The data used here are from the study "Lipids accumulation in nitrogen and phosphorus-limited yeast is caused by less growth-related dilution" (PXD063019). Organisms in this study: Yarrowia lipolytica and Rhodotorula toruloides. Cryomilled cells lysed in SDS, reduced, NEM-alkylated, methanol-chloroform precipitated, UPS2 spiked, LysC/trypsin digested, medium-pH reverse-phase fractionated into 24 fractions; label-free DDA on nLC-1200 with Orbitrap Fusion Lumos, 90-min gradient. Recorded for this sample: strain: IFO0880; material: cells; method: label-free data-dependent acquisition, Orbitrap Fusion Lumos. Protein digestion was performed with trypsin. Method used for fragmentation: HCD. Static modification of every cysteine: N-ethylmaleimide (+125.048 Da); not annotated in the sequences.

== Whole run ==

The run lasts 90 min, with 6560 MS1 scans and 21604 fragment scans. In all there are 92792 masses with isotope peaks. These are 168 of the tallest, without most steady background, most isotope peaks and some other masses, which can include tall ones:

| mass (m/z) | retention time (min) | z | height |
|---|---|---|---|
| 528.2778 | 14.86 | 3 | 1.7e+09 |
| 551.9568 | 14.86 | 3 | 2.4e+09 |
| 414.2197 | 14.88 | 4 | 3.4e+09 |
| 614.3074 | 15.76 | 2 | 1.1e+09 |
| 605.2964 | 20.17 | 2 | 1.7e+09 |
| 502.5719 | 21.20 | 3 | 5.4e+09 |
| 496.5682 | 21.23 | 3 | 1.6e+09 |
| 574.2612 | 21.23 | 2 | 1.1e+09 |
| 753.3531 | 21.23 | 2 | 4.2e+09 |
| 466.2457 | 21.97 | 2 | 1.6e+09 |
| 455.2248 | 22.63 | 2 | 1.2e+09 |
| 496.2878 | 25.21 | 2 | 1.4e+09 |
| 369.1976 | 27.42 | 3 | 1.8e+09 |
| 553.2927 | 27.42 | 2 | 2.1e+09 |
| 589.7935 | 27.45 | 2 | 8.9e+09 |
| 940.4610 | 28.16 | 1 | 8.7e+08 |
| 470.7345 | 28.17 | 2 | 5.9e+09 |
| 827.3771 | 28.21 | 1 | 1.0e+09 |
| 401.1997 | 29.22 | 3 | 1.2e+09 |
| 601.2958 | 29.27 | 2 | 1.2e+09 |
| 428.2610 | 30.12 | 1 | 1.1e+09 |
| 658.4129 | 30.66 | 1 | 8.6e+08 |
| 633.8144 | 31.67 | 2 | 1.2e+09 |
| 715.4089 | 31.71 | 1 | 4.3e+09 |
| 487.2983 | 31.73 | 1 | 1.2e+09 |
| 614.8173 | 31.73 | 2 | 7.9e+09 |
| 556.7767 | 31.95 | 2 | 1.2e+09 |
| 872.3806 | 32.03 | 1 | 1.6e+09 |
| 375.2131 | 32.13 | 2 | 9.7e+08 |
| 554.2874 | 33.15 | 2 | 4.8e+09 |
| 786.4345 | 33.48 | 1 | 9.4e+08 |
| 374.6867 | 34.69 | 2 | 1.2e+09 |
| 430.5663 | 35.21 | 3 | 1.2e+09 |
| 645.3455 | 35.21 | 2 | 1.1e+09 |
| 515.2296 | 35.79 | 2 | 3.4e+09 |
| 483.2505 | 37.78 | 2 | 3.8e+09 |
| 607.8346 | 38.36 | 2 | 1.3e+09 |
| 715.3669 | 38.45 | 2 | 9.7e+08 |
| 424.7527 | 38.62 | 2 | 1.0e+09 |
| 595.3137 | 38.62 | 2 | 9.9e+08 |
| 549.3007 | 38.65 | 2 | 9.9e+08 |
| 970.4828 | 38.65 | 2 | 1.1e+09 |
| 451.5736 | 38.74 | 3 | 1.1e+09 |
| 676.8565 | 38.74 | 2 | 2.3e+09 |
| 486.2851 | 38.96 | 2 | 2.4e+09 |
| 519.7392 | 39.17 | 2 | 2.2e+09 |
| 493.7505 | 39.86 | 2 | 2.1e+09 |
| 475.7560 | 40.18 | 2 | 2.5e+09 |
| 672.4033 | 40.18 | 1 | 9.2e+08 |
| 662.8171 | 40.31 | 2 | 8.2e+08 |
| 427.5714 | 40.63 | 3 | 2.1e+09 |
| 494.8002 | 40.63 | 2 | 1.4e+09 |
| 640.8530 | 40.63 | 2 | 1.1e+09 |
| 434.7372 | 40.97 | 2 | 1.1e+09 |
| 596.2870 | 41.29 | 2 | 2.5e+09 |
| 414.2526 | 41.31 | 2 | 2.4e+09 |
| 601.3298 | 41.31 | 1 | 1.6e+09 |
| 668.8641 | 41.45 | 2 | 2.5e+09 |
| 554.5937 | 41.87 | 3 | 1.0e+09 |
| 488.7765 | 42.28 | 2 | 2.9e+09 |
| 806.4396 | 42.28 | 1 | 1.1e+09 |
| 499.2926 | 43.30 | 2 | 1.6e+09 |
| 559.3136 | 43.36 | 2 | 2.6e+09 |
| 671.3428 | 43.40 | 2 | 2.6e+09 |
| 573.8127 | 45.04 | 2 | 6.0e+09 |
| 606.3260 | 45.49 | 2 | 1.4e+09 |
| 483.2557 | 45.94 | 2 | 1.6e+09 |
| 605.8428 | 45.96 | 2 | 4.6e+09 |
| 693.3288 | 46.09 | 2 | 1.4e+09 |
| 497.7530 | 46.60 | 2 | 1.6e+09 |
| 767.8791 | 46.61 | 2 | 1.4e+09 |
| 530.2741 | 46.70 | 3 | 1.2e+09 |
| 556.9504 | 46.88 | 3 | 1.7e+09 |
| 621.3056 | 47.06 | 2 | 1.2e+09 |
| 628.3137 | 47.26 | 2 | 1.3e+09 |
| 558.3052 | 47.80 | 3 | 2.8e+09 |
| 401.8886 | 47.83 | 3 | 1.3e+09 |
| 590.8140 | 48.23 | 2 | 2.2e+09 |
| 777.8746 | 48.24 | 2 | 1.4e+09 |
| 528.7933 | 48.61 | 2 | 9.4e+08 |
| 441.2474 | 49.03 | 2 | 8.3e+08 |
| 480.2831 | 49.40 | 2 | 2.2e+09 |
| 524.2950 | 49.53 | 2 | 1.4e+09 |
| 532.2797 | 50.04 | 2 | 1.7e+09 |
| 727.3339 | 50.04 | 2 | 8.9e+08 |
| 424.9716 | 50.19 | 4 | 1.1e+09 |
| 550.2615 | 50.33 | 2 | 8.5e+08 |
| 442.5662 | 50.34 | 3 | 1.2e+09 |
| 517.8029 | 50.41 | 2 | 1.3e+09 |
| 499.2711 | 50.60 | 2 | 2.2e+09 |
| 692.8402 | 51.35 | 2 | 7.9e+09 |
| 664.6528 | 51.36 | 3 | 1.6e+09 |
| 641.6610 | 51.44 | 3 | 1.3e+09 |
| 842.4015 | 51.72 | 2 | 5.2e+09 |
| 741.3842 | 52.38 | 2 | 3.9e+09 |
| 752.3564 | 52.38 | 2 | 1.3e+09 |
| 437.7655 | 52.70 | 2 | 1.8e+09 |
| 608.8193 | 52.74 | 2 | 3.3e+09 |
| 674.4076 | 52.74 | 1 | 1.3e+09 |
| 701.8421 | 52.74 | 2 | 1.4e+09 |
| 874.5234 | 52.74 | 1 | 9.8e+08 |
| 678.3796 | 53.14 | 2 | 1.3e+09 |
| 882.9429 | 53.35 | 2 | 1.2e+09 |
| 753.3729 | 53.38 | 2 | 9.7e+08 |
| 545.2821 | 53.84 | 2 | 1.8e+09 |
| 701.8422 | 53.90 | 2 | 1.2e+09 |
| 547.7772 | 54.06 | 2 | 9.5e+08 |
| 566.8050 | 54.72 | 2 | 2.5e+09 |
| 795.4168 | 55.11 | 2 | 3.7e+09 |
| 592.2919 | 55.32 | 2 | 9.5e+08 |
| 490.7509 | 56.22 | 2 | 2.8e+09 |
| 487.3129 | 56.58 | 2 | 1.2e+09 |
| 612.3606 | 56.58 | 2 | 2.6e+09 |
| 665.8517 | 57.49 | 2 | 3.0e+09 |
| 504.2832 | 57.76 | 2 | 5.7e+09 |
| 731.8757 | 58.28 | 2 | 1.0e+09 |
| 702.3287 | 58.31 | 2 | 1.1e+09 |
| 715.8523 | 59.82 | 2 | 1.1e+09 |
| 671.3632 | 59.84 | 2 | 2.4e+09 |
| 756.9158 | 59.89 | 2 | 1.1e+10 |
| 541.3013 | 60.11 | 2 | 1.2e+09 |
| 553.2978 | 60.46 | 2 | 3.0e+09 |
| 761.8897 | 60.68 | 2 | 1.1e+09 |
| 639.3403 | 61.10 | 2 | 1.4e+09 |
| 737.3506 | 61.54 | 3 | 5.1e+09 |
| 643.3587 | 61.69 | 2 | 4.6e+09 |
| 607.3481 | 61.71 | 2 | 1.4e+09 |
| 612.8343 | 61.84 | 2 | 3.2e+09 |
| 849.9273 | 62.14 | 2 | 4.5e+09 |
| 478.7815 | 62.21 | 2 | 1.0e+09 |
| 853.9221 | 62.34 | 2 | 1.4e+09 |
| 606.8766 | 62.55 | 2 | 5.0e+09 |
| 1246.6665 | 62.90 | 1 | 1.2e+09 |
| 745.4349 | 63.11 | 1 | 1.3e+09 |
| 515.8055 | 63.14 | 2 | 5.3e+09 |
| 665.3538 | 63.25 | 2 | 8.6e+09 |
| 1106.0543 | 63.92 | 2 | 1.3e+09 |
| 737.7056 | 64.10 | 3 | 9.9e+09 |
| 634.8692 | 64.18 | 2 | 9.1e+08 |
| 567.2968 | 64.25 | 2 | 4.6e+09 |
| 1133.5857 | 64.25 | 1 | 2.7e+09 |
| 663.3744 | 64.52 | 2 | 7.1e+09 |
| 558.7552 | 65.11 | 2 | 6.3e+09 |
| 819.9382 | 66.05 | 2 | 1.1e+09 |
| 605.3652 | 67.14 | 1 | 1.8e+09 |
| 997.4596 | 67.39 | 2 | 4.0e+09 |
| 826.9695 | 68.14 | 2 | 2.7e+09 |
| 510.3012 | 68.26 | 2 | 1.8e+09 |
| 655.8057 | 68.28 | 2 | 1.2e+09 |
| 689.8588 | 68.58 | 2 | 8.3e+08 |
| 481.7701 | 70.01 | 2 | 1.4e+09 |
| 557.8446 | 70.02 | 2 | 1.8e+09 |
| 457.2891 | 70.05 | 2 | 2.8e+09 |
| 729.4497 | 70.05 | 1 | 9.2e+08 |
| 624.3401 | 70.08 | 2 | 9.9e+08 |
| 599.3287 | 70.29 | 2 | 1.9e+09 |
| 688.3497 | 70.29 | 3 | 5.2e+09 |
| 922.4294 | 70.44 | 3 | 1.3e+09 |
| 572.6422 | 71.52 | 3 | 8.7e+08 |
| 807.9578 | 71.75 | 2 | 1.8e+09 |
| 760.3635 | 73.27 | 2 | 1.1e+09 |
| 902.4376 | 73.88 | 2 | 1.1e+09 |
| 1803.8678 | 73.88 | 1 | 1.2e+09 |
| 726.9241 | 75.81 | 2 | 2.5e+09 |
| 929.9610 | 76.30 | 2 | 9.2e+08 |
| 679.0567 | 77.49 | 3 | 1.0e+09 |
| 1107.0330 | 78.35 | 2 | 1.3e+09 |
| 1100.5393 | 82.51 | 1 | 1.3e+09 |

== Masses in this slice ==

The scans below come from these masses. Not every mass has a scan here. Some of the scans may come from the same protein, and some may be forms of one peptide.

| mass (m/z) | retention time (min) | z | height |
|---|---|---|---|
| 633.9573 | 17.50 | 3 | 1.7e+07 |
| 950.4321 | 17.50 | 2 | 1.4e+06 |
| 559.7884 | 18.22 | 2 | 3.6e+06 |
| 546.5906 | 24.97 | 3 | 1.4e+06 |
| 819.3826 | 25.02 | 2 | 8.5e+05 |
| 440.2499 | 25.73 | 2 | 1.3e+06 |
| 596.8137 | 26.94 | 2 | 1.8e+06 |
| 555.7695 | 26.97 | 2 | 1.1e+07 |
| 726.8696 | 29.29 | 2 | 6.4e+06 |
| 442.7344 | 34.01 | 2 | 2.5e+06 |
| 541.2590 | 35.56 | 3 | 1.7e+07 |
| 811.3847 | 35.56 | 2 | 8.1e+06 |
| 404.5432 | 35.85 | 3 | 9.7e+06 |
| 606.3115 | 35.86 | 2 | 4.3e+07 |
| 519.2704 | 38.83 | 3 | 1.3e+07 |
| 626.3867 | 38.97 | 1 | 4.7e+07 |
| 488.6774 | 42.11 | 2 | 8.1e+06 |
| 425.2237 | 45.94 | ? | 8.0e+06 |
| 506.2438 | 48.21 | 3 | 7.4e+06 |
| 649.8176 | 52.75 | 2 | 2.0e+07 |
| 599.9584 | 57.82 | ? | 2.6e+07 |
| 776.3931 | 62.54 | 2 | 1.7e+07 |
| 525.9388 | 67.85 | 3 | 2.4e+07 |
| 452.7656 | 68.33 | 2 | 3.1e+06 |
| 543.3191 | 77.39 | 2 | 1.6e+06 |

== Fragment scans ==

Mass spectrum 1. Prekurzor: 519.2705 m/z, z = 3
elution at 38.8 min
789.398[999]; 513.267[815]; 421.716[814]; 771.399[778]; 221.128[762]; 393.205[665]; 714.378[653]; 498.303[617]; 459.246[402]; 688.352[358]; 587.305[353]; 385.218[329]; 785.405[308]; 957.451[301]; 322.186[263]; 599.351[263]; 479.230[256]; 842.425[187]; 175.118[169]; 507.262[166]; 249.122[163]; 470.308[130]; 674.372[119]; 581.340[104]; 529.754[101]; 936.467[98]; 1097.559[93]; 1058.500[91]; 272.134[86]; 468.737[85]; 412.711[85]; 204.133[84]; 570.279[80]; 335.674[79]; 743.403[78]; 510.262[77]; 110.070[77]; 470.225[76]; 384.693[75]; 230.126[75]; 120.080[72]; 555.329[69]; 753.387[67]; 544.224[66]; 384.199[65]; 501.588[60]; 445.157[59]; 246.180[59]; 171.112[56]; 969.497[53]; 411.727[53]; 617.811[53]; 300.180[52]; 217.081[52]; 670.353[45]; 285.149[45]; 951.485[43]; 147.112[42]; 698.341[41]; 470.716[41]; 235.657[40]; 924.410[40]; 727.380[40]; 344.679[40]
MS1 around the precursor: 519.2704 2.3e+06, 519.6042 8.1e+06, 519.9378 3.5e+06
Peak labels: 175.118: y1; 322.186: y2; 459.246: y3; 230.126: y3²⁺; 587.305: y4; 688.352: y5; 344.679: y5²⁺; 785.405: y6; 393.205: y6²⁺; 842.425: y7; 421.716: y7²⁺; 957.451: y8; 479.230: y8²⁺; 1058.500: y9; 529.754: y9²⁺; 272.134: b2; 385.218: b3; 498.303: b4; 599.351: b5; 300.180: b5²⁺; 714.378: b6; 771.399: b7; 969.497: b9; 1097.559: b10; 617.811: b11²⁺; 570.279: y4-NH3; 335.674: y5-H2O²⁺; 384.199: y6-H2O²⁺; 384.693: y6-NH3²⁺; 412.711: y7-H2O²⁺; 470.225: y8-H2O²⁺; 470.716: y8-NH3²⁺; 581.340: b5-H2O; 753.387: b7-H2O; 951.485: b9-H2O; 470.308: a4; 743.403: a7; 513.267: precursor-H2O³⁺; 217.081: internal TN(deam); 110.070: immonium H; 120.080: immonium F
Peptide candidates:
* RDLITN(deam)GPTQHFR, probability 99%

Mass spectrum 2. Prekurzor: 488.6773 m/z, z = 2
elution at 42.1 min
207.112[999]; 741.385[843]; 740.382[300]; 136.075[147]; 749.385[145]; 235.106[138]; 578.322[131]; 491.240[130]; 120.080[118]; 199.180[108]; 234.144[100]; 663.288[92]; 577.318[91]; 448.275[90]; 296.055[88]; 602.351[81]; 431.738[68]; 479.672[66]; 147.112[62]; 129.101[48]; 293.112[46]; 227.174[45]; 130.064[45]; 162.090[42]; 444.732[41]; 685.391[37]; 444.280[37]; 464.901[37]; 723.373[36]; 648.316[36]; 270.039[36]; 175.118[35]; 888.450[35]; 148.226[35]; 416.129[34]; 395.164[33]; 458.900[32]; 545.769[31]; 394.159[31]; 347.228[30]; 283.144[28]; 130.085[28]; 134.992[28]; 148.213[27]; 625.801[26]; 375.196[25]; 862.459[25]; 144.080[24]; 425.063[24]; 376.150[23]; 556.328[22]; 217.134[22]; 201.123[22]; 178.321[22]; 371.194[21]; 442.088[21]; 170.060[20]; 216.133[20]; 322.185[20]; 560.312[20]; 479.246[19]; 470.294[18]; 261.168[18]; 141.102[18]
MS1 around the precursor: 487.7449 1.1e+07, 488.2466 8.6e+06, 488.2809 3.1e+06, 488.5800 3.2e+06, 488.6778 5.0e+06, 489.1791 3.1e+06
Peak labels: nothing assigned
Peptide candidates: unknown

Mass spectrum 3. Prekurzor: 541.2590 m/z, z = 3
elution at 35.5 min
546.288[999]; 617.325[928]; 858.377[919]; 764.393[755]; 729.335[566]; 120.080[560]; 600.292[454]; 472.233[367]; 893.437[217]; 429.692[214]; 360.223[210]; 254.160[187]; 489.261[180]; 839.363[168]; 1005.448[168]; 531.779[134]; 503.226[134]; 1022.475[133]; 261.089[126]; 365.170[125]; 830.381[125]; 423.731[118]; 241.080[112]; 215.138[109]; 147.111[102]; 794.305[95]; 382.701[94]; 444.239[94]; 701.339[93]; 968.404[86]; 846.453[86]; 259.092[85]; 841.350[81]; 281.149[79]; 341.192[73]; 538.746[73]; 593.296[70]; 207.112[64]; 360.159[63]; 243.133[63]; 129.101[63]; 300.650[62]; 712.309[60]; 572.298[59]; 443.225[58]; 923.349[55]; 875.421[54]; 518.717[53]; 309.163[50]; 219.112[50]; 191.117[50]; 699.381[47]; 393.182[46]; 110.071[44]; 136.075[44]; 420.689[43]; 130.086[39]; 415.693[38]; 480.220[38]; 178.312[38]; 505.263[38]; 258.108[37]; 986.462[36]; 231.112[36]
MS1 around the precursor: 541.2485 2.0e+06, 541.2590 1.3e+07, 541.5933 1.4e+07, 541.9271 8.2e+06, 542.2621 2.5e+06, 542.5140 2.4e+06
Peak labels: 147.111: y1; 360.223: y4; 489.261: y5; 546.288: y6; 617.325: y7; 309.163: y7²⁺; 764.393: y8; 382.701: y8²⁺; 893.437: y9; 1022.475: y10; 254.160: b2; 341.192: b3; 472.233: b4; 600.292: b5; 300.650: b5²⁺; 729.335: b6; 365.170: b6²⁺; 858.377: b7; 429.692: b7²⁺; 1005.448: b8; 503.226: b8²⁺; 538.746: b9²⁺; 129.101: y1-H2O; 130.086: y1-NH3; 875.421: y9-H2O; 712.309: b6-NH3; 841.350: b7-NH3; 420.689: b7-H2O²⁺; 444.239: a4; 572.298: a5; 701.339: a6; 830.381: a7; 191.117: internal FA-CO; 219.112: internal FA; 241.080: internal EE-H2O; 258.108: internal QE; 259.092: internal EE; 120.080: immonium F
Peptide candidates:
* RPSMQEEFAGEGGVK, probability 99%

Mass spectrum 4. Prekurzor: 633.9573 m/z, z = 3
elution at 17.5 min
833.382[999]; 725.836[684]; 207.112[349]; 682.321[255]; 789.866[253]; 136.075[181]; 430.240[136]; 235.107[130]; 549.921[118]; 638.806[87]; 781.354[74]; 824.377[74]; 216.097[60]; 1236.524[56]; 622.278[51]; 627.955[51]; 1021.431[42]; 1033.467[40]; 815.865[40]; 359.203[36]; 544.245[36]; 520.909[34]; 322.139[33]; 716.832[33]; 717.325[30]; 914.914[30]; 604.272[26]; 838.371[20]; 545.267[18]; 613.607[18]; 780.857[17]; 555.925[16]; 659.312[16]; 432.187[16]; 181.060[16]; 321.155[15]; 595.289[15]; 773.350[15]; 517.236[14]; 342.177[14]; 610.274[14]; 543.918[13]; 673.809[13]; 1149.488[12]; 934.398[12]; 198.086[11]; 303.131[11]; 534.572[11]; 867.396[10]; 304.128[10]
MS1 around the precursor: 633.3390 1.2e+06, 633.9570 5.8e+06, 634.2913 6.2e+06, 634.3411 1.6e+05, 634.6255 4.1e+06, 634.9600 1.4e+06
Peak labels: 359.203: y3; 430.240: y4; 545.267: y5; 659.312: y6; 773.350: y7; 1033.467: y9; 517.236: y9²⁺; 595.289: y10²⁺; 638.806: y11²⁺; 682.321: y12²⁺; 725.836: y13²⁺; 789.866: y14²⁺; 833.382: y15²⁺; 555.925: y15³⁺; 914.914: y16²⁺; 610.274: y16³⁺; 235.107: b2; 322.139: b3; 867.396: b8; 342.177: y3-NH3; 321.155: y6-H2O²⁺; 673.809: y12-NH3²⁺; 716.832: y13-H2O²⁺; 717.325: y13-NH3²⁺; 780.857: y14-H2O²⁺; 781.354: y14-NH3²⁺; 824.377: y15-H2O²⁺; 304.128: b3-H2O; 432.187: b4-H2O; 207.112: a2; 627.955: precursor-H2O³⁺; 198.086: internal SQ-H2O; 216.097: internal SQ; 303.131: internal SQS; 136.075: immonium Y
Peptide candidates:
* AYSQSSSRPYNNDAPSR, probability 99%

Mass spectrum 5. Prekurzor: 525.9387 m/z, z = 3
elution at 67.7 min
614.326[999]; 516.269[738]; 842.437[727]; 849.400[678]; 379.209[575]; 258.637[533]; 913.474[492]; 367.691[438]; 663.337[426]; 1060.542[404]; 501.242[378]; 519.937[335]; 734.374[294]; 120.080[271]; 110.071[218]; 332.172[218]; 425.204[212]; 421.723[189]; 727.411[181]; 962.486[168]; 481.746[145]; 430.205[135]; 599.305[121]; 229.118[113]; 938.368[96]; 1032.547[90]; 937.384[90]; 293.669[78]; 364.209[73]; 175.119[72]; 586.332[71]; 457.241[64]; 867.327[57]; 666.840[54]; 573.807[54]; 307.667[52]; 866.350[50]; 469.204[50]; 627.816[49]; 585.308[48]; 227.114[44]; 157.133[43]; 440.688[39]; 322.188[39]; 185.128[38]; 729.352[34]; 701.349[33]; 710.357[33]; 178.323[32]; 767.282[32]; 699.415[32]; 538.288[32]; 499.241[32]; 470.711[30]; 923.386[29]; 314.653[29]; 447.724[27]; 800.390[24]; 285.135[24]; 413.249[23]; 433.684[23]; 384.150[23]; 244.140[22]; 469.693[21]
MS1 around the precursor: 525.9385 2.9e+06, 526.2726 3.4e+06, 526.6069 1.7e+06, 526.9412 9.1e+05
Peak labels: 175.119: y1; 322.188: y2; 379.209: y3; 516.269: y4; 258.637: y4²⁺; 663.337: y5; 332.172: y5²⁺; 734.374: y6; 367.691: y6²⁺; 849.400: y7; 425.204: y7²⁺; 962.486: y8; 481.746: y8²⁺; 538.288: y9²⁺; 573.807: y10²⁺; 666.840: y12²⁺; 244.140: b2; 430.205: b4; 501.242: b5; 614.326: b6; 307.667: b6²⁺; 727.411: b7; 364.209: b7²⁺; 842.437: b8; 421.723: b8²⁺; 913.474: b9; 457.241: b9²⁺; 1060.542: b10; 599.305: b11²⁺; 627.816: b12²⁺; 701.349: b13²⁺; 499.241: y4-NH3; 227.114: b2-NH3; 586.332: a6; 699.415: a7; 1032.547: a10; 519.937: precursor-H2O³⁺; 157.133: internal AL-CO; 185.128: internal AL; 229.118: internal LD; 285.135: internal FH; 110.071: immonium H; 120.080: immonium F
Peptide candidates:
* SRADALLDAFHGFR, probability 99%

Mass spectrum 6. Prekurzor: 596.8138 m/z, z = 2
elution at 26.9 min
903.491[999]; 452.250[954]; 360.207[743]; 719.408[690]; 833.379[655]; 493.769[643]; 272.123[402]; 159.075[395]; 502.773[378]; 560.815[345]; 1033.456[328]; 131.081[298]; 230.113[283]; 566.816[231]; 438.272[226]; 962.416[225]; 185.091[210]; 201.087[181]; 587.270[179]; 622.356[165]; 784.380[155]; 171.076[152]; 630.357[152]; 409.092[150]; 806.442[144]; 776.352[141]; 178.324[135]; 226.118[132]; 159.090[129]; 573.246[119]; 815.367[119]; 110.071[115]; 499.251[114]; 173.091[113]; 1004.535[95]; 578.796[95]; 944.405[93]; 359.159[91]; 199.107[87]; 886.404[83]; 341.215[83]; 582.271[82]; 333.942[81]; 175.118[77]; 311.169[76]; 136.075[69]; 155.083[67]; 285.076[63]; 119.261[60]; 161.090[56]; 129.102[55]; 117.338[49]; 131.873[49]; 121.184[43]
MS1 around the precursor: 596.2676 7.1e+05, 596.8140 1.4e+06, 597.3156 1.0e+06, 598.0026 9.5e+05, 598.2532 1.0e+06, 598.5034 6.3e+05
Peak labels: 341.215: y3; 438.272: y4; 622.356: y6; 719.408: y7; 360.207: y7²⁺; 806.442: y8; 903.491: y9; 452.250: y9²⁺; 1004.535: y10; 502.773: y10²⁺; 129.102: y1-H2O; 493.769: y10-H2O²⁺; 171.076: b2-H2O; 272.123: b3-H2O; 161.090: a2; 185.091: internal PS; 199.107: internal TP
Peptide candidates:
* STTPSPPSPPPK, probability 99%

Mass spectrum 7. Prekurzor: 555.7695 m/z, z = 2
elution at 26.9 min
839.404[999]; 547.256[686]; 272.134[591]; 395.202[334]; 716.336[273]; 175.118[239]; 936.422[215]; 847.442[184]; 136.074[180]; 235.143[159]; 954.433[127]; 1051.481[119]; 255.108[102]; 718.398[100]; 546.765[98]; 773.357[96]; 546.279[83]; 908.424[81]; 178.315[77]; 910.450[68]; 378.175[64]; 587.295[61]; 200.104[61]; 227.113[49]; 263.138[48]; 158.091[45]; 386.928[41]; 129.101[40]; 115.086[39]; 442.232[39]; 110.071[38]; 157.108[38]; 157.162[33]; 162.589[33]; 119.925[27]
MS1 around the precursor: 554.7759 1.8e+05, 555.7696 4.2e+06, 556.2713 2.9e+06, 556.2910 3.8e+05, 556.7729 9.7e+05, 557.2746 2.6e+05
Peak labels: 175.118: y1; 395.202: y3; 839.404: y7; 954.433: y8; 272.134: b2; 587.295: b5; 716.336: b6; 773.357: b7; 936.422: b8; 157.108: y1-H2O; 158.091: y1-NH3; 378.175: y3-NH3; 255.108: b2-NH3; 908.424: a8; 546.765: precursor-H2O²⁺; 547.256: precursor-NH3²⁺; 136.074: immonium Y
Peptide candidates:
* RDPAFEGYR, probability 99%

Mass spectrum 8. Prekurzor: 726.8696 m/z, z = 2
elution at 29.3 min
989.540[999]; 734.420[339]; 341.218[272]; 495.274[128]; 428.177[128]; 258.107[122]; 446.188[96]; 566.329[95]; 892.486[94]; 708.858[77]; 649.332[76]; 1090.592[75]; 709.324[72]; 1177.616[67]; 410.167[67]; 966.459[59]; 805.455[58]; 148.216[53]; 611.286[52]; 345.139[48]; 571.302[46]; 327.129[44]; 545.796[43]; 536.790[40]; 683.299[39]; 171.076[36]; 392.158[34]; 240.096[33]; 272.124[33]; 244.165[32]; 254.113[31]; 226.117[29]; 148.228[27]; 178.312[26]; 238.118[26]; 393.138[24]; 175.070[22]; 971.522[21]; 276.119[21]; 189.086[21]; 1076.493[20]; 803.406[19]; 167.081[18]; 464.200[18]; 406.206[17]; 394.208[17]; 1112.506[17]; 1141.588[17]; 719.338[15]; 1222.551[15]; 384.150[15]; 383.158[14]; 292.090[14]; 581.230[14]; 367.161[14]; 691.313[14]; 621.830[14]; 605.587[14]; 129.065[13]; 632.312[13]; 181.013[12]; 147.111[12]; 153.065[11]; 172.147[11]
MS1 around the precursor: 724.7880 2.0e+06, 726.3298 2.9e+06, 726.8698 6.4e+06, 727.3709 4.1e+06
Peak labels: 147.111: y1; 244.165: y2; 341.218: y3; 566.329: y5; 734.420: y7; 805.455: y8; 892.486: y9; 989.540: y10; 495.274: y10²⁺; 1090.592: y11; 545.796: y11²⁺; 1177.616: y12; 175.070: b2; 276.119: b3; 464.200: b5; 971.522: y10-H2O; 536.790: y11-H2O²⁺; 258.107: b3-H2O; 345.139: b4-H2O; 446.188: b5-H2O; 966.459: b11-H2O; 171.076: internal ST-H2O; 189.086: internal ST; 226.117: internal PQ; 394.208: internal PAPQ
Peptide candidates:
* SSTSTPSAPAPQPPK, probability 99%

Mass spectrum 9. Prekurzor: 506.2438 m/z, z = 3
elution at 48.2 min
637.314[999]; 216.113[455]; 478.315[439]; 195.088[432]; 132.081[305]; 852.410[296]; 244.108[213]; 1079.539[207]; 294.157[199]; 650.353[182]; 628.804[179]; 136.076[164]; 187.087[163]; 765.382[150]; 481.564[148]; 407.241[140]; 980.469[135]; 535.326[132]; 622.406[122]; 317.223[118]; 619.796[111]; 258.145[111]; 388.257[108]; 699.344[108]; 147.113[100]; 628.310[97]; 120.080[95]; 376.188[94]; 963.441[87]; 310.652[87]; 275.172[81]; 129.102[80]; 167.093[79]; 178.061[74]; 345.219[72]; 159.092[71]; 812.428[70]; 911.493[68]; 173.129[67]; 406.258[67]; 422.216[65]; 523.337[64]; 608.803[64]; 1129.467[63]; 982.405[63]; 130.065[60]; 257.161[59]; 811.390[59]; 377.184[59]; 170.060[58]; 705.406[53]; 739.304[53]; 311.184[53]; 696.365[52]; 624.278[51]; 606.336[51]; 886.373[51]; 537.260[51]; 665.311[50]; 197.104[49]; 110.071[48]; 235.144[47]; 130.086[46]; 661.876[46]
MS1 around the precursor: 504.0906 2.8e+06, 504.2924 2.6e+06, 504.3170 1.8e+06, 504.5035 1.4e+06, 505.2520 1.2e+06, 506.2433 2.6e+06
Peak labels: 147.113: y1; 275.172: y2; 388.257: y3; 535.326: y4; 650.353: y5; 765.382: y6; 852.410: y7; 980.469: y8; 1079.539: y9; 608.803: y10²⁺; 637.314: y11²⁺; 244.108: b2; 537.260: b5; 665.311: b6; 982.405: b9; 1129.467: b10; 129.102: y1-H2O; 130.086: y1-NH3; 257.161: y2-H2O; 258.145: y2-NH3; 963.441: y8-NH3; 628.310: y11-H2O²⁺; 628.804: y11-NH3²⁺; 216.113: a2; 167.093: internal GH-CO; 195.088: internal GH; 294.157: internal GHV; 376.188: internal DFL; 422.216: internal GHVQ; 110.071: immonium H; 120.080: immonium F; 159.092: immonium W
Peptide candidates:
* GWGHVQSDDFLQK, probability 99%

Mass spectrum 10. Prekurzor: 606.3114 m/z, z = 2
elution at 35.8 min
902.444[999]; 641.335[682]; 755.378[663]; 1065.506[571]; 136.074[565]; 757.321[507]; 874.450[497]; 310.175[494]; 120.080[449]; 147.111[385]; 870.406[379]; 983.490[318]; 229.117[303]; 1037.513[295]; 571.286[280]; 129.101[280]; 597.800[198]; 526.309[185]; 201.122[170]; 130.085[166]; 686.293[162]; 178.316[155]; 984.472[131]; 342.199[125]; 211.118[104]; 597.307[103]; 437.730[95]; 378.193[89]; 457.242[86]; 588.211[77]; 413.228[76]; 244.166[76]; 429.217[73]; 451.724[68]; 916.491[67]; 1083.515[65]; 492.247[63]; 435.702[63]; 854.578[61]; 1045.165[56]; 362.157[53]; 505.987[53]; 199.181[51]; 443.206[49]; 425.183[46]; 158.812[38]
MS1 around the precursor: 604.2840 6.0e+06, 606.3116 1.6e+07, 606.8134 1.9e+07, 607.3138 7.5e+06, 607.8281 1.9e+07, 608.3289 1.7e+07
Peak labels: 147.111: y1; 310.175: y2; 457.242: y3; 571.286: y4; 984.472: y8; 413.228: b4; 526.309: b5; 641.335: b6; 755.378: b7; 378.193: b7²⁺; 902.444: b8; 451.724: b8²⁺; 1065.506: b9; 129.101: y1-H2O; 130.085: y1-NH3; 211.118: b2-NH3; 874.450: a8; 1037.513: a9; 597.307: precursor-H2O²⁺; 597.800: precursor-NH3²⁺; 201.122: internal ID-CO; 229.117: internal ID; 425.183: internal NFY; 120.080: immonium F; 136.074: immonium Y
Peptide candidates:
* ARNAIDNFYK, probability 99%

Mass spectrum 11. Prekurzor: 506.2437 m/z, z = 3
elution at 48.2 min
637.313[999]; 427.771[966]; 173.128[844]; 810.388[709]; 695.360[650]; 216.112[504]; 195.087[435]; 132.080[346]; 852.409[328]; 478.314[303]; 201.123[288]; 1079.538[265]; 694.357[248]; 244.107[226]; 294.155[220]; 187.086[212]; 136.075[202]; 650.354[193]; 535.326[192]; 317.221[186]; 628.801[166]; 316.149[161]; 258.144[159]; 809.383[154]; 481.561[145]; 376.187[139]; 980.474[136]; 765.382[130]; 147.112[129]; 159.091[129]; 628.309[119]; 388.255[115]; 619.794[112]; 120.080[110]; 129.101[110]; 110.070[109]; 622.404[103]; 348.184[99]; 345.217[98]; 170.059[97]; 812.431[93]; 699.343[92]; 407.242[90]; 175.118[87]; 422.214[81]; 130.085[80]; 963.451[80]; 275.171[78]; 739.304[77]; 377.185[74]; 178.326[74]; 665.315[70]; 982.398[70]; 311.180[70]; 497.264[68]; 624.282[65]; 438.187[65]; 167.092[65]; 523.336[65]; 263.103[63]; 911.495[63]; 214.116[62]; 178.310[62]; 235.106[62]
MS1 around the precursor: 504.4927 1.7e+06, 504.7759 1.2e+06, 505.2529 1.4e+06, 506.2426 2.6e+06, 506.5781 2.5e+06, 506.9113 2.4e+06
The same precursor as scan 9 and at about the same time. Shared peaks include that scan's y3, y4, y5, y6, y7, y8, y9 and y11²⁺.
Peak labels: 147.112: y1; 275.171: y2; 388.255: y3; 535.326: y4; 650.354: y5; 765.382: y6; 852.409: y7; 980.474: y8; 1079.538: y9; 637.313: y11²⁺; 244.107: b2; 438.187: b4; 665.315: b6; 982.398: b9; 129.101: y1-H2O; 130.085: y1-NH3; 258.144: y2-NH3; 963.451: y8-NH3; 628.309: y11-H2O²⁺; 628.801: y11-NH3²⁺; 216.112: a2; 294.155: internal GHV; 376.187: internal DFL; 422.214: internal GHVQ; 110.070: immonium H; 120.080: immonium F; 159.091: immonium W
Peptide candidates:
* GWGHVQSDDFLQK, probability 99%

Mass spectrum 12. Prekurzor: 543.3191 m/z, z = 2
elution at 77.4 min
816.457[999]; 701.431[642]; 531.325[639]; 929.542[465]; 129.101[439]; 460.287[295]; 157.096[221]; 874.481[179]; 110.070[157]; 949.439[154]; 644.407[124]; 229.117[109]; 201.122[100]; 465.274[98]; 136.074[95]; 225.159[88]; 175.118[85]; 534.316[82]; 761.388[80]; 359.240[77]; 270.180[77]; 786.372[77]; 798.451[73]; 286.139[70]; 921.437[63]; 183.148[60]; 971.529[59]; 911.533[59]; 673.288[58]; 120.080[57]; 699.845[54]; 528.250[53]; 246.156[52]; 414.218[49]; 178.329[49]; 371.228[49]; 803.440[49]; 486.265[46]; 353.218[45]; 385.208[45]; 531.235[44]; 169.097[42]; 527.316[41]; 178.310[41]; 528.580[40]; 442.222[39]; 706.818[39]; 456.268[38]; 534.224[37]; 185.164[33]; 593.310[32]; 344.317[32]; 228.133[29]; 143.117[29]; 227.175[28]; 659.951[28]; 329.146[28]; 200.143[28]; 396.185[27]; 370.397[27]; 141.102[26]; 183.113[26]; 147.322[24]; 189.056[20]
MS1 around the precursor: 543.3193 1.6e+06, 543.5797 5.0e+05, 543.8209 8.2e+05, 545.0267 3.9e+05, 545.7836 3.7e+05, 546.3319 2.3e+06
Peak labels: 175.118: y1; 246.156: y2; 359.240: y3; 460.287: y4; 531.325: y5; 644.407: y6; 701.431: y7; 816.457: y8; 929.542: y9; 465.274: y9²⁺; 157.096: b2; 270.180: b3; 385.208: b4; 798.451: y8-H2O; 456.268: y9-H2O²⁺; 129.101: a2; 534.316: precursor-H2O²⁺; 201.122: internal LN(deam)-CO; 229.117: internal LN(deam); 286.139: internal LN(deam)G
Peptide candidates:
* GVLN(deam)GLATLAR, probability 99%

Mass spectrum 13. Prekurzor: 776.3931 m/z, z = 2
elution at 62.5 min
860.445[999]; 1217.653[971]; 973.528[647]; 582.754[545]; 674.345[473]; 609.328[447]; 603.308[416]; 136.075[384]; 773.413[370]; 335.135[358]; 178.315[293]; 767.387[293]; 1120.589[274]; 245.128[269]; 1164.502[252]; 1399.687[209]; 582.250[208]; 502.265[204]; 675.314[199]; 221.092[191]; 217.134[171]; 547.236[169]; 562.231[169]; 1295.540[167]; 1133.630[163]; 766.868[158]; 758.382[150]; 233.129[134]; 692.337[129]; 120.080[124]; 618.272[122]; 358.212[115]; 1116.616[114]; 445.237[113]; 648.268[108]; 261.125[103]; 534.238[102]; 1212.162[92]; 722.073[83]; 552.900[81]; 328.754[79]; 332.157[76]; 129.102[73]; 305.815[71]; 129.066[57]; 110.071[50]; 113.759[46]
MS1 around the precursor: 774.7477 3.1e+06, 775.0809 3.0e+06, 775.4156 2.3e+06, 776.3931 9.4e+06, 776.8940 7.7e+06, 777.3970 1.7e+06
Peak labels: 445.237: y4; 502.265: y5; 603.308: y6; 674.345: y7; 773.413: y8; 860.445: y9; 973.528: y10; 1120.589: y11; 1217.653: y12; 609.328: y12²⁺; 221.092: b2; 335.135: b3; 692.337: b6; 129.102: y1-H2O; 562.231: b5-NH3; 675.314: b6-NH3; 767.387: precursor-H2O²⁺; 217.134: internal PF-CO; 245.128: internal PF; 358.212: internal PFL; 120.080: immonium F; 136.075: immonium Y
Peptide candidates:
* YGNPFLSVATGPNSK, probability 99%

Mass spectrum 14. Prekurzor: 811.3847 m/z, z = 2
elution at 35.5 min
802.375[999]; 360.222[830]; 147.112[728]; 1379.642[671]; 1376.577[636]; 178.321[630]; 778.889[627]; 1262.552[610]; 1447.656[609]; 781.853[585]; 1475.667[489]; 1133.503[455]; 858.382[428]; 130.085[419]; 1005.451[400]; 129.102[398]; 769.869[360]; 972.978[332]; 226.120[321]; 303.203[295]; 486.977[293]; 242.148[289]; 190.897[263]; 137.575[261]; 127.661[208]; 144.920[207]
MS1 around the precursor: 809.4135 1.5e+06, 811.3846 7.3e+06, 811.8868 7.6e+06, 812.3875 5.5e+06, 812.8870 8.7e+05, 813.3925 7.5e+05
Same neutral mass as scan 3, at another charge and at about the same time. Shared peaks include scan 3's b7, b8, y1 and y4.
Peak labels: 147.112: y1; 303.203: y3; 360.222: y4; 858.382: b7; 1005.451: b8; 1133.503: b10; 1262.552: b11; 1376.577: b13; 1475.667: b14; 129.102: y1-H2O; 130.085: y1-NH3; 1447.656: y14-H2O; 802.375: precursor-H2O²⁺
Peptide candidates:
* RPSMQEEFAGEGGVK, probability 99%

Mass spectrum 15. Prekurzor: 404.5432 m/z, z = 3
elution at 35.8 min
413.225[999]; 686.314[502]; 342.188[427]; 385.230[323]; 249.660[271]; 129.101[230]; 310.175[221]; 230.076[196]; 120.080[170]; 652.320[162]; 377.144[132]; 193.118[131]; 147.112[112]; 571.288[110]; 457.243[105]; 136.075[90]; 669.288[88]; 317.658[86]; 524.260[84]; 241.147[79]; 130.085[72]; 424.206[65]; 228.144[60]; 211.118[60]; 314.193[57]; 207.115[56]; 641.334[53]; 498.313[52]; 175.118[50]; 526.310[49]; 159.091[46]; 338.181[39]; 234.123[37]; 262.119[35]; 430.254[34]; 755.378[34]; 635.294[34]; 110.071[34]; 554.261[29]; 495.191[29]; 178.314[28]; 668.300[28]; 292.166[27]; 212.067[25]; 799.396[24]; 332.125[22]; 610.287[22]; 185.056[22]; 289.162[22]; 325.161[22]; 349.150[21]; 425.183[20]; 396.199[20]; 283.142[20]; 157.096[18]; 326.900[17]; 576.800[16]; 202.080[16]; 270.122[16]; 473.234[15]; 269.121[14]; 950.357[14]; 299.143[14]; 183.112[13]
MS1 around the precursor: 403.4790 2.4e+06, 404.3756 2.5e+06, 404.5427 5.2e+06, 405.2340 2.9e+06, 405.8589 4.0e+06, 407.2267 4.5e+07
The same neutral mass as scan 10, at another charge and at about the same time. The peaks in common include scan 10's b4, b5, b6, b7, y1, y2, y3 and y4.
Peak labels: 147.112: y1; 310.175: y2; 457.243: y3; 571.288: y4; 686.314: y5; 799.396: y6; 228.144: b2; 342.188: b3; 413.225: b4; 207.115: b4²⁺; 526.310: b5; 641.334: b6; 755.378: b7; 129.101: y1-H2O; 130.085: y1-NH3; 292.166: y2-H2O; 554.261: y4-NH3; 668.300: y5-H2O; 669.288: y5-NH3; 211.118: b2-NH3; 325.161: b3-NH3; 396.199: b4-NH3; 314.193: a3; 385.230: a4; 498.313: a5; 202.080: internal DN-CO; 230.076: internal DN; 234.123: internal NF-CO; 262.119: internal NF; 377.144: internal DNF; 425.183: internal NFY; 120.080: immonium F; 136.075: immonium Y
Peptide candidates:
* ARNAIDNFYK, probability 99%

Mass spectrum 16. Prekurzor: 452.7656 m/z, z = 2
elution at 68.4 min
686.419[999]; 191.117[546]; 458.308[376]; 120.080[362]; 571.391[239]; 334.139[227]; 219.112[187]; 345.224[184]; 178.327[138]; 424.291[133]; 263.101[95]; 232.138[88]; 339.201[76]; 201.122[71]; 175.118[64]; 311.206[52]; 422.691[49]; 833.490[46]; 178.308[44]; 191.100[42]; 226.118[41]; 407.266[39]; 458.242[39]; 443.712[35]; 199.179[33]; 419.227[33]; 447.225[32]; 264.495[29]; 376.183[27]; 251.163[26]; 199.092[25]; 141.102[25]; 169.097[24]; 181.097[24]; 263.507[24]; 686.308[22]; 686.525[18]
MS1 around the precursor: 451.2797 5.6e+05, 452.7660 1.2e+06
Peak labels: 175.118: y1; 232.138: y2; 345.224: y3; 458.308: y4; 571.391: y5; 686.419: y6; 833.490: y7; 219.112: b2; 334.139: b3; 447.225: b4; 191.117: a2; 419.227: a4; 263.101: internal FD; 376.183: internal FDI; 120.080: immonium F
Peptide candidates:
* AFDILIGR, probability 99%

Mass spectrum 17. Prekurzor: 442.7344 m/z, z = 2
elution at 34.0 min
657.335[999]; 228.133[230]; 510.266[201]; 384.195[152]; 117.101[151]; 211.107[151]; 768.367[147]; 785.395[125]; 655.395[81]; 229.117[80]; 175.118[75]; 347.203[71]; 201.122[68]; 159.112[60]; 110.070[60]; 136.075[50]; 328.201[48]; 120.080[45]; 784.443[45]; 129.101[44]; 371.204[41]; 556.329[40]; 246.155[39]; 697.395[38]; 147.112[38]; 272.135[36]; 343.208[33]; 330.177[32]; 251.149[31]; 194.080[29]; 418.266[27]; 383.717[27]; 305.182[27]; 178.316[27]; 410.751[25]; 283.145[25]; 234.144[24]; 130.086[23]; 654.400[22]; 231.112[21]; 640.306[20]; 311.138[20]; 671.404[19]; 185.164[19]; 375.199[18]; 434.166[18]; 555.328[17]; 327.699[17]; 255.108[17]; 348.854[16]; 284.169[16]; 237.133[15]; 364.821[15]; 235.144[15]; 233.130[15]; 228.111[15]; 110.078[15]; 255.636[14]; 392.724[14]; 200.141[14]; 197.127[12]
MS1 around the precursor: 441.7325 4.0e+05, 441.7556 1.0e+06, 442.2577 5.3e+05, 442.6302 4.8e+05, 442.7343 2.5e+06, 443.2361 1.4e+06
Peak labels: 175.118: y1; 246.155: y2; 347.203: y3; 510.266: y4; 255.636: y4²⁺; 657.335: y5; 785.395: y6; 228.133: b2; 375.199: b3; 330.177: y3-NH3; 640.306: y5-NH3; 768.367: y6-NH3; 384.195: y6-H2O²⁺; 211.107: b2-NH3; 200.141: a2; 283.145: internal FY-CO; 311.138: internal FY; 120.080: immonium F; 136.075: immonium Y
Peptide candidates:
* VQFYTAR, probability 99%

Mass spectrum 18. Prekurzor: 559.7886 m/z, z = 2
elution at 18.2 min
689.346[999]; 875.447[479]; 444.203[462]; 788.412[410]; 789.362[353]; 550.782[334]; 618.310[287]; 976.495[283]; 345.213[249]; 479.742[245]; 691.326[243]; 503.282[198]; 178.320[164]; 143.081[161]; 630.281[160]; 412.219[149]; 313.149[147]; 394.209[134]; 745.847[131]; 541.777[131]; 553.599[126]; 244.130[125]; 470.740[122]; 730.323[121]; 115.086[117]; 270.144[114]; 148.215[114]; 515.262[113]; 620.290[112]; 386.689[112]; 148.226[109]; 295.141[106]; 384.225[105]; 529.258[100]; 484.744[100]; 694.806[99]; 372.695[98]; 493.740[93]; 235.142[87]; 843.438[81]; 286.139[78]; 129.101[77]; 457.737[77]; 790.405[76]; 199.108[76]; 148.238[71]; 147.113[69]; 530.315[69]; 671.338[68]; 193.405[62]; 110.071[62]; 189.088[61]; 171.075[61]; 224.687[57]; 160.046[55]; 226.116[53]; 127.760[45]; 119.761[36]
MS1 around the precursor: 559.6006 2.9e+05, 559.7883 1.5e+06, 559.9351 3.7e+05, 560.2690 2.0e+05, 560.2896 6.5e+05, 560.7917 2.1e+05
Peak labels: 147.113: y1; 345.213: y3; 503.282: y5; 618.310: y6; 689.346: y7; 788.412: y8; 875.447: y9; 976.495: y10; 143.081: b2; 244.130: b3; 129.101: y1-H2O; 671.338: y7-H2O; 479.742: y10-H2O²⁺; 515.262: y11-H2O²⁺; 226.116: b3-H2O; 313.149: b4-H2O; 412.219: b5-H2O; 115.086: a2; 550.782: precursor-H2O²⁺; 171.075: internal TS-H2O; 189.088: internal TS; 199.108: internal TP; 286.139: internal VAD
Peptide candidates:
* AATSVADGTPTK, probability 99%

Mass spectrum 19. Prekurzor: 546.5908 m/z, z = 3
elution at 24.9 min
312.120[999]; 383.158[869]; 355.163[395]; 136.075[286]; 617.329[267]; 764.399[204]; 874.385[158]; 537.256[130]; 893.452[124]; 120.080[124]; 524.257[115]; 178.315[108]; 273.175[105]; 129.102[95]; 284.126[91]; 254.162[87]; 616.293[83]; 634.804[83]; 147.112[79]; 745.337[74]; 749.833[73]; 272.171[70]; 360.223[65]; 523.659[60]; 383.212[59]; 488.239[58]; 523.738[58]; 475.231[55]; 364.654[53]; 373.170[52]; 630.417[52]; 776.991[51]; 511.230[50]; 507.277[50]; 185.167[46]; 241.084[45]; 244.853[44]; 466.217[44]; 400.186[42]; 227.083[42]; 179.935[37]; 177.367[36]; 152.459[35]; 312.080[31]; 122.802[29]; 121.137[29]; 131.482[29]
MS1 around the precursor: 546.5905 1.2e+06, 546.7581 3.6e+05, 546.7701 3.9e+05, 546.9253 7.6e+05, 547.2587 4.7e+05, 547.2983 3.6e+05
Relative to scan 3, the neutral mass is about 16.00 Da heavier. Shared peaks include that scan's b2, y1, y4, y7, y8 and y9. Shifted by that mass, divided by the ion's charge: that scan's b4 to 488.239, b5 to 616.293, b6 to 745.337, b6²⁺ to 373.170, b7 to 874.385.
Peak labels: 147.112: y1; 360.223: y4; 617.329: y7; 764.399: y8; 893.452: y9; 254.162: b2; 488.239: b4; 616.293: b5; 745.337: b6; 373.170: b6²⁺; 874.385: b7; 511.230: b8²⁺; 129.102: y1-H2O; 364.654: b6-NH3²⁺; 120.080: immonium F
Peptide candidates:
* RPSM(ox)QEEFAGEGGVK, probability 99%

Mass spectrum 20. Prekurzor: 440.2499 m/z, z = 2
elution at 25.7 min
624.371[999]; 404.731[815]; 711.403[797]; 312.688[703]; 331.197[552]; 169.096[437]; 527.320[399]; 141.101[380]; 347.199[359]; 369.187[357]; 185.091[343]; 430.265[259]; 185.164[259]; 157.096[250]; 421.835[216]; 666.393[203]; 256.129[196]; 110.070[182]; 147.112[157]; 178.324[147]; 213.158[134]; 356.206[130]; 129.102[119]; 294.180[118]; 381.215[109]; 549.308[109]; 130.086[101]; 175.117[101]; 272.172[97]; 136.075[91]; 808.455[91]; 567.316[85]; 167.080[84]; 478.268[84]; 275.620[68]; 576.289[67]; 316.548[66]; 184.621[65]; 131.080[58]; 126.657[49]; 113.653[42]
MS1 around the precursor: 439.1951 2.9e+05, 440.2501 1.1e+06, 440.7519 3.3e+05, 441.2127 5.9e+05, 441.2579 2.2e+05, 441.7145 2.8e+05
Peak labels: 147.112: y1; 331.197: y3; 430.265: y4; 527.320: y5; 624.371: y6; 312.688: y6²⁺; 711.403: y7; 356.206: y7²⁺; 808.455: y8; 404.731: y8²⁺; 169.096: b2; 256.129: b3; 549.308: b6; 129.102: y1-H2O; 130.086: y1-NH3; 347.199: y7-H2O²⁺; 141.101: a2; 157.096: internal PS-CO; 167.080: internal PS-H2O; 185.091: internal PS; 294.180: internal PPV; 381.215: internal SPPV; 478.268: internal PSPPV
Peptide candidates:
* APSPPVPSK, probability 99%

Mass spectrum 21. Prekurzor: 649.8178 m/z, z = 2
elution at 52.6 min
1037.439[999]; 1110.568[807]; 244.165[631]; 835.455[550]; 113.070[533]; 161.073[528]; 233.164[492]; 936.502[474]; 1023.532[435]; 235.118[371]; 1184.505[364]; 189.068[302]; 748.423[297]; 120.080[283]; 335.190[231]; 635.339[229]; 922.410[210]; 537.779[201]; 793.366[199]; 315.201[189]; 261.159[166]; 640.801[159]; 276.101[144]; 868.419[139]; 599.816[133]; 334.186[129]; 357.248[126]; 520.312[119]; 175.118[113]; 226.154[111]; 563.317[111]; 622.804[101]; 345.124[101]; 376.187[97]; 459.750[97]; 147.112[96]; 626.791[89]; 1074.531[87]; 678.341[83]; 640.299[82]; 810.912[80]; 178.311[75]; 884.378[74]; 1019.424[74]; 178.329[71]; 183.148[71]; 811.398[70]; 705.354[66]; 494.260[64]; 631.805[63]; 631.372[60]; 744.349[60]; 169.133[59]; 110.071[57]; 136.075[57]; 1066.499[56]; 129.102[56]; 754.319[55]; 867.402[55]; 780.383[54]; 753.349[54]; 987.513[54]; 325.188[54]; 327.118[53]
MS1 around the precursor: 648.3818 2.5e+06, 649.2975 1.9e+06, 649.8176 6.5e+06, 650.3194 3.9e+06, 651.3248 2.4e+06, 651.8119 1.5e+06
Peak labels: 147.112: y1; 244.165: y2; 357.248: y3; 520.312: y4; 635.339: y5; 748.423: y6; 835.455: y7; 936.502: y8; 1023.532: y9; 1110.568: y10; 189.068: b2; 276.101: b3; 129.102: y1-H2O; 226.154: y2-H2O; 459.750: y8-H2O²⁺; 345.124: b4-H2O; 161.073: a2; 136.075: immonium Y
Peptide candidates:
* GMSSTSIDYLPK, probability 99%

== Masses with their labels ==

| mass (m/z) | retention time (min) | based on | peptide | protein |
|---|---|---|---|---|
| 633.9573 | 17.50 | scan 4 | AYSQSSSRPYNNDAPSR | Proteophosphoglycan ppg4 (A0A2T0AD27) |
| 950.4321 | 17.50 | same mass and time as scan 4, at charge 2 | AYSQSSSRPYNNDAPSR | Proteophosphoglycan ppg4 (A0A2T0AD27) |
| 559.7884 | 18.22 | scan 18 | AATSVADGTPTK | FGENESH: predicted gene_8.76 protein (A0A0K3CIQ4) |
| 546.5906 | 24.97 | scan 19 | RPSM(ox)QEEFAGEGGVK | BY PROTMAP: gi|472584522|gb|EMS22108.1| thiamin pyrophosphokinase-related protein [Rhodosporidium toruloides NP11] gi|647399371|emb|CDR43997.1| RHTO0S08e09120g1_1 [Rhodosporidium toruloides] (A0A0K3CBT5) |
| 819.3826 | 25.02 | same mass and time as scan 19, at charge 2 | RPSM(ox)QEEFAGEGGVK | BY PROTMAP: gi|472584522|gb|EMS22108.1| thiamin pyrophosphokinase-related protein [Rhodosporidium toruloides NP11] gi|647399371|emb|CDR43997.1| RHTO0S08e09120g1_1 [Rhodosporidium toruloides] (A0A0K3CBT5) |
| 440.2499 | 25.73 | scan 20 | APSPPVPSK | BY PROTMAP: gi|472584522|gb|EMS22108.1| thiamin pyrophosphokinase-related protein [Rhodosporidium toruloides NP11] gi|647399371|emb|CDR43997.1| RHTO0S08e09120g1_1 [Rhodosporidium toruloides] (A0A0K3CBT5) |
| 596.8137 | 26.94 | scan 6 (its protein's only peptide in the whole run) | STTPSPPSPPPK | FAD-binding FR-type domain-containing protein (A0A2T0AGB6) (rests on one peptide) |
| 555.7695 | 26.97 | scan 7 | RDPAFEGYR | Proteophosphoglycan ppg4 (A0A2T0AD27) |
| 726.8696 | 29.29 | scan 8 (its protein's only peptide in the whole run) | SSTSTPSAPAPQPPK | FGENESH: predicted gene_3.601 protein (A0A0K3C9A0) (rests on one peptide) |
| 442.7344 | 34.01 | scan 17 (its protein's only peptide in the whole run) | VQFYTAR | C3H1-type domain-containing protein (A0A0K3CN95) (rests on one peptide) |
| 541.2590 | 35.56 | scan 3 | RPSMQEEFAGEGGVK | BY PROTMAP: gi|472584522|gb|EMS22108.1| thiamin pyrophosphokinase-related protein [Rhodosporidium toruloides NP11] gi|647399371|emb|CDR43997.1| RHTO0S08e09120g1_1 [Rhodosporidium toruloides] (A0A0K3CBT5) |
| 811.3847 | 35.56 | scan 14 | RPSMQEEFAGEGGVK | BY PROTMAP: gi|472584522|gb|EMS22108.1| thiamin pyrophosphokinase-related protein [Rhodosporidium toruloides NP11] gi|647399371|emb|CDR43997.1| RHTO0S08e09120g1_1 [Rhodosporidium toruloides] (A0A0K3CBT5) |
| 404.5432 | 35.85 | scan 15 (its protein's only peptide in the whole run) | ARNAIDNFYK | Clathrin light chain (A0A0K3C3S7) (rests on one peptide) |
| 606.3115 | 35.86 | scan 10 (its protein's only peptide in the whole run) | ARNAIDNFYK | Clathrin light chain (A0A0K3C3S7) (rests on one peptide) |
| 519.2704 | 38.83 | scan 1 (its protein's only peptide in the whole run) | RDLITN(deam)GPTQHFR | MFS monosaccharide transporter (A0A511KMA7) (rests on one peptide) |
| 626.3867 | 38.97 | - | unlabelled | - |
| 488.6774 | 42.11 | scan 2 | unlabelled | - |
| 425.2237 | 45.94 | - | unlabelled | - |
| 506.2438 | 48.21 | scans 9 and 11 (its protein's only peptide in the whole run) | GWGHVQSDDFLQK | RNA ligase (A0A0K3CKH5) (rests on one peptide) |
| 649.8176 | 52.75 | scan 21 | GMSSTSIDYLPK | Uncharacterized protein (A0A0K3CL04) |
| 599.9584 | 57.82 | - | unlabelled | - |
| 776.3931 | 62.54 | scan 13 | YGNPFLSVATGPNSK | Proteophosphoglycan ppg4 (A0A2T0AD27) |
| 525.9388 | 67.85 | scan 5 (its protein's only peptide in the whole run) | SRADALLDAFHGFR | RHTO0S02e10022g1_1 (A0A061AQP9) (rests on one peptide) |
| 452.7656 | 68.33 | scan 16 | AFDILIGR | FGENESH: predicted gene_8.76 protein (A0A0K3CIQ4) |
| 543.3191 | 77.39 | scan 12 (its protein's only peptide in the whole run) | GVLN(deam)GLATLAR | Putative flavin-adenine dinucleotide transporter (A0A2T0AAW2) (rests on one peptide) |

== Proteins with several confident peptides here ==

- Scans 3, 14, 19 and 20: 2 peptides of BY PROTMAP: gi|472584522|gb|EMS22108.1| thiamin pyrophosphokinase-related protein [Rhodosporidium toruloides NP11] gi|647399371|emb|CDR43997.1| RHTO0S08e09120g1_1 [Rhodosporidium toruloides] (FGENESH: predicted gene_5.620, A0A0K3CBT5). These scans cover residues 250-264 and 335-343 of its 569 residues.
- Scans 4, 7 and 13: 3 peptides of Proteophosphoglycan ppg4 (AAT19DRAFT_12934, A0A2T0AD27). These scans cover residues 277-293, 335-349 and 371-379 of its 1235 residues.
- Scans 16 and 18: 2 peptides of FGENESH: predicted gene_8.76 protein (FGENESH: predicted gene_8.76, A0A0K3CIQ4). These scans cover residues 389-400 and 965-972 of its 983 residues.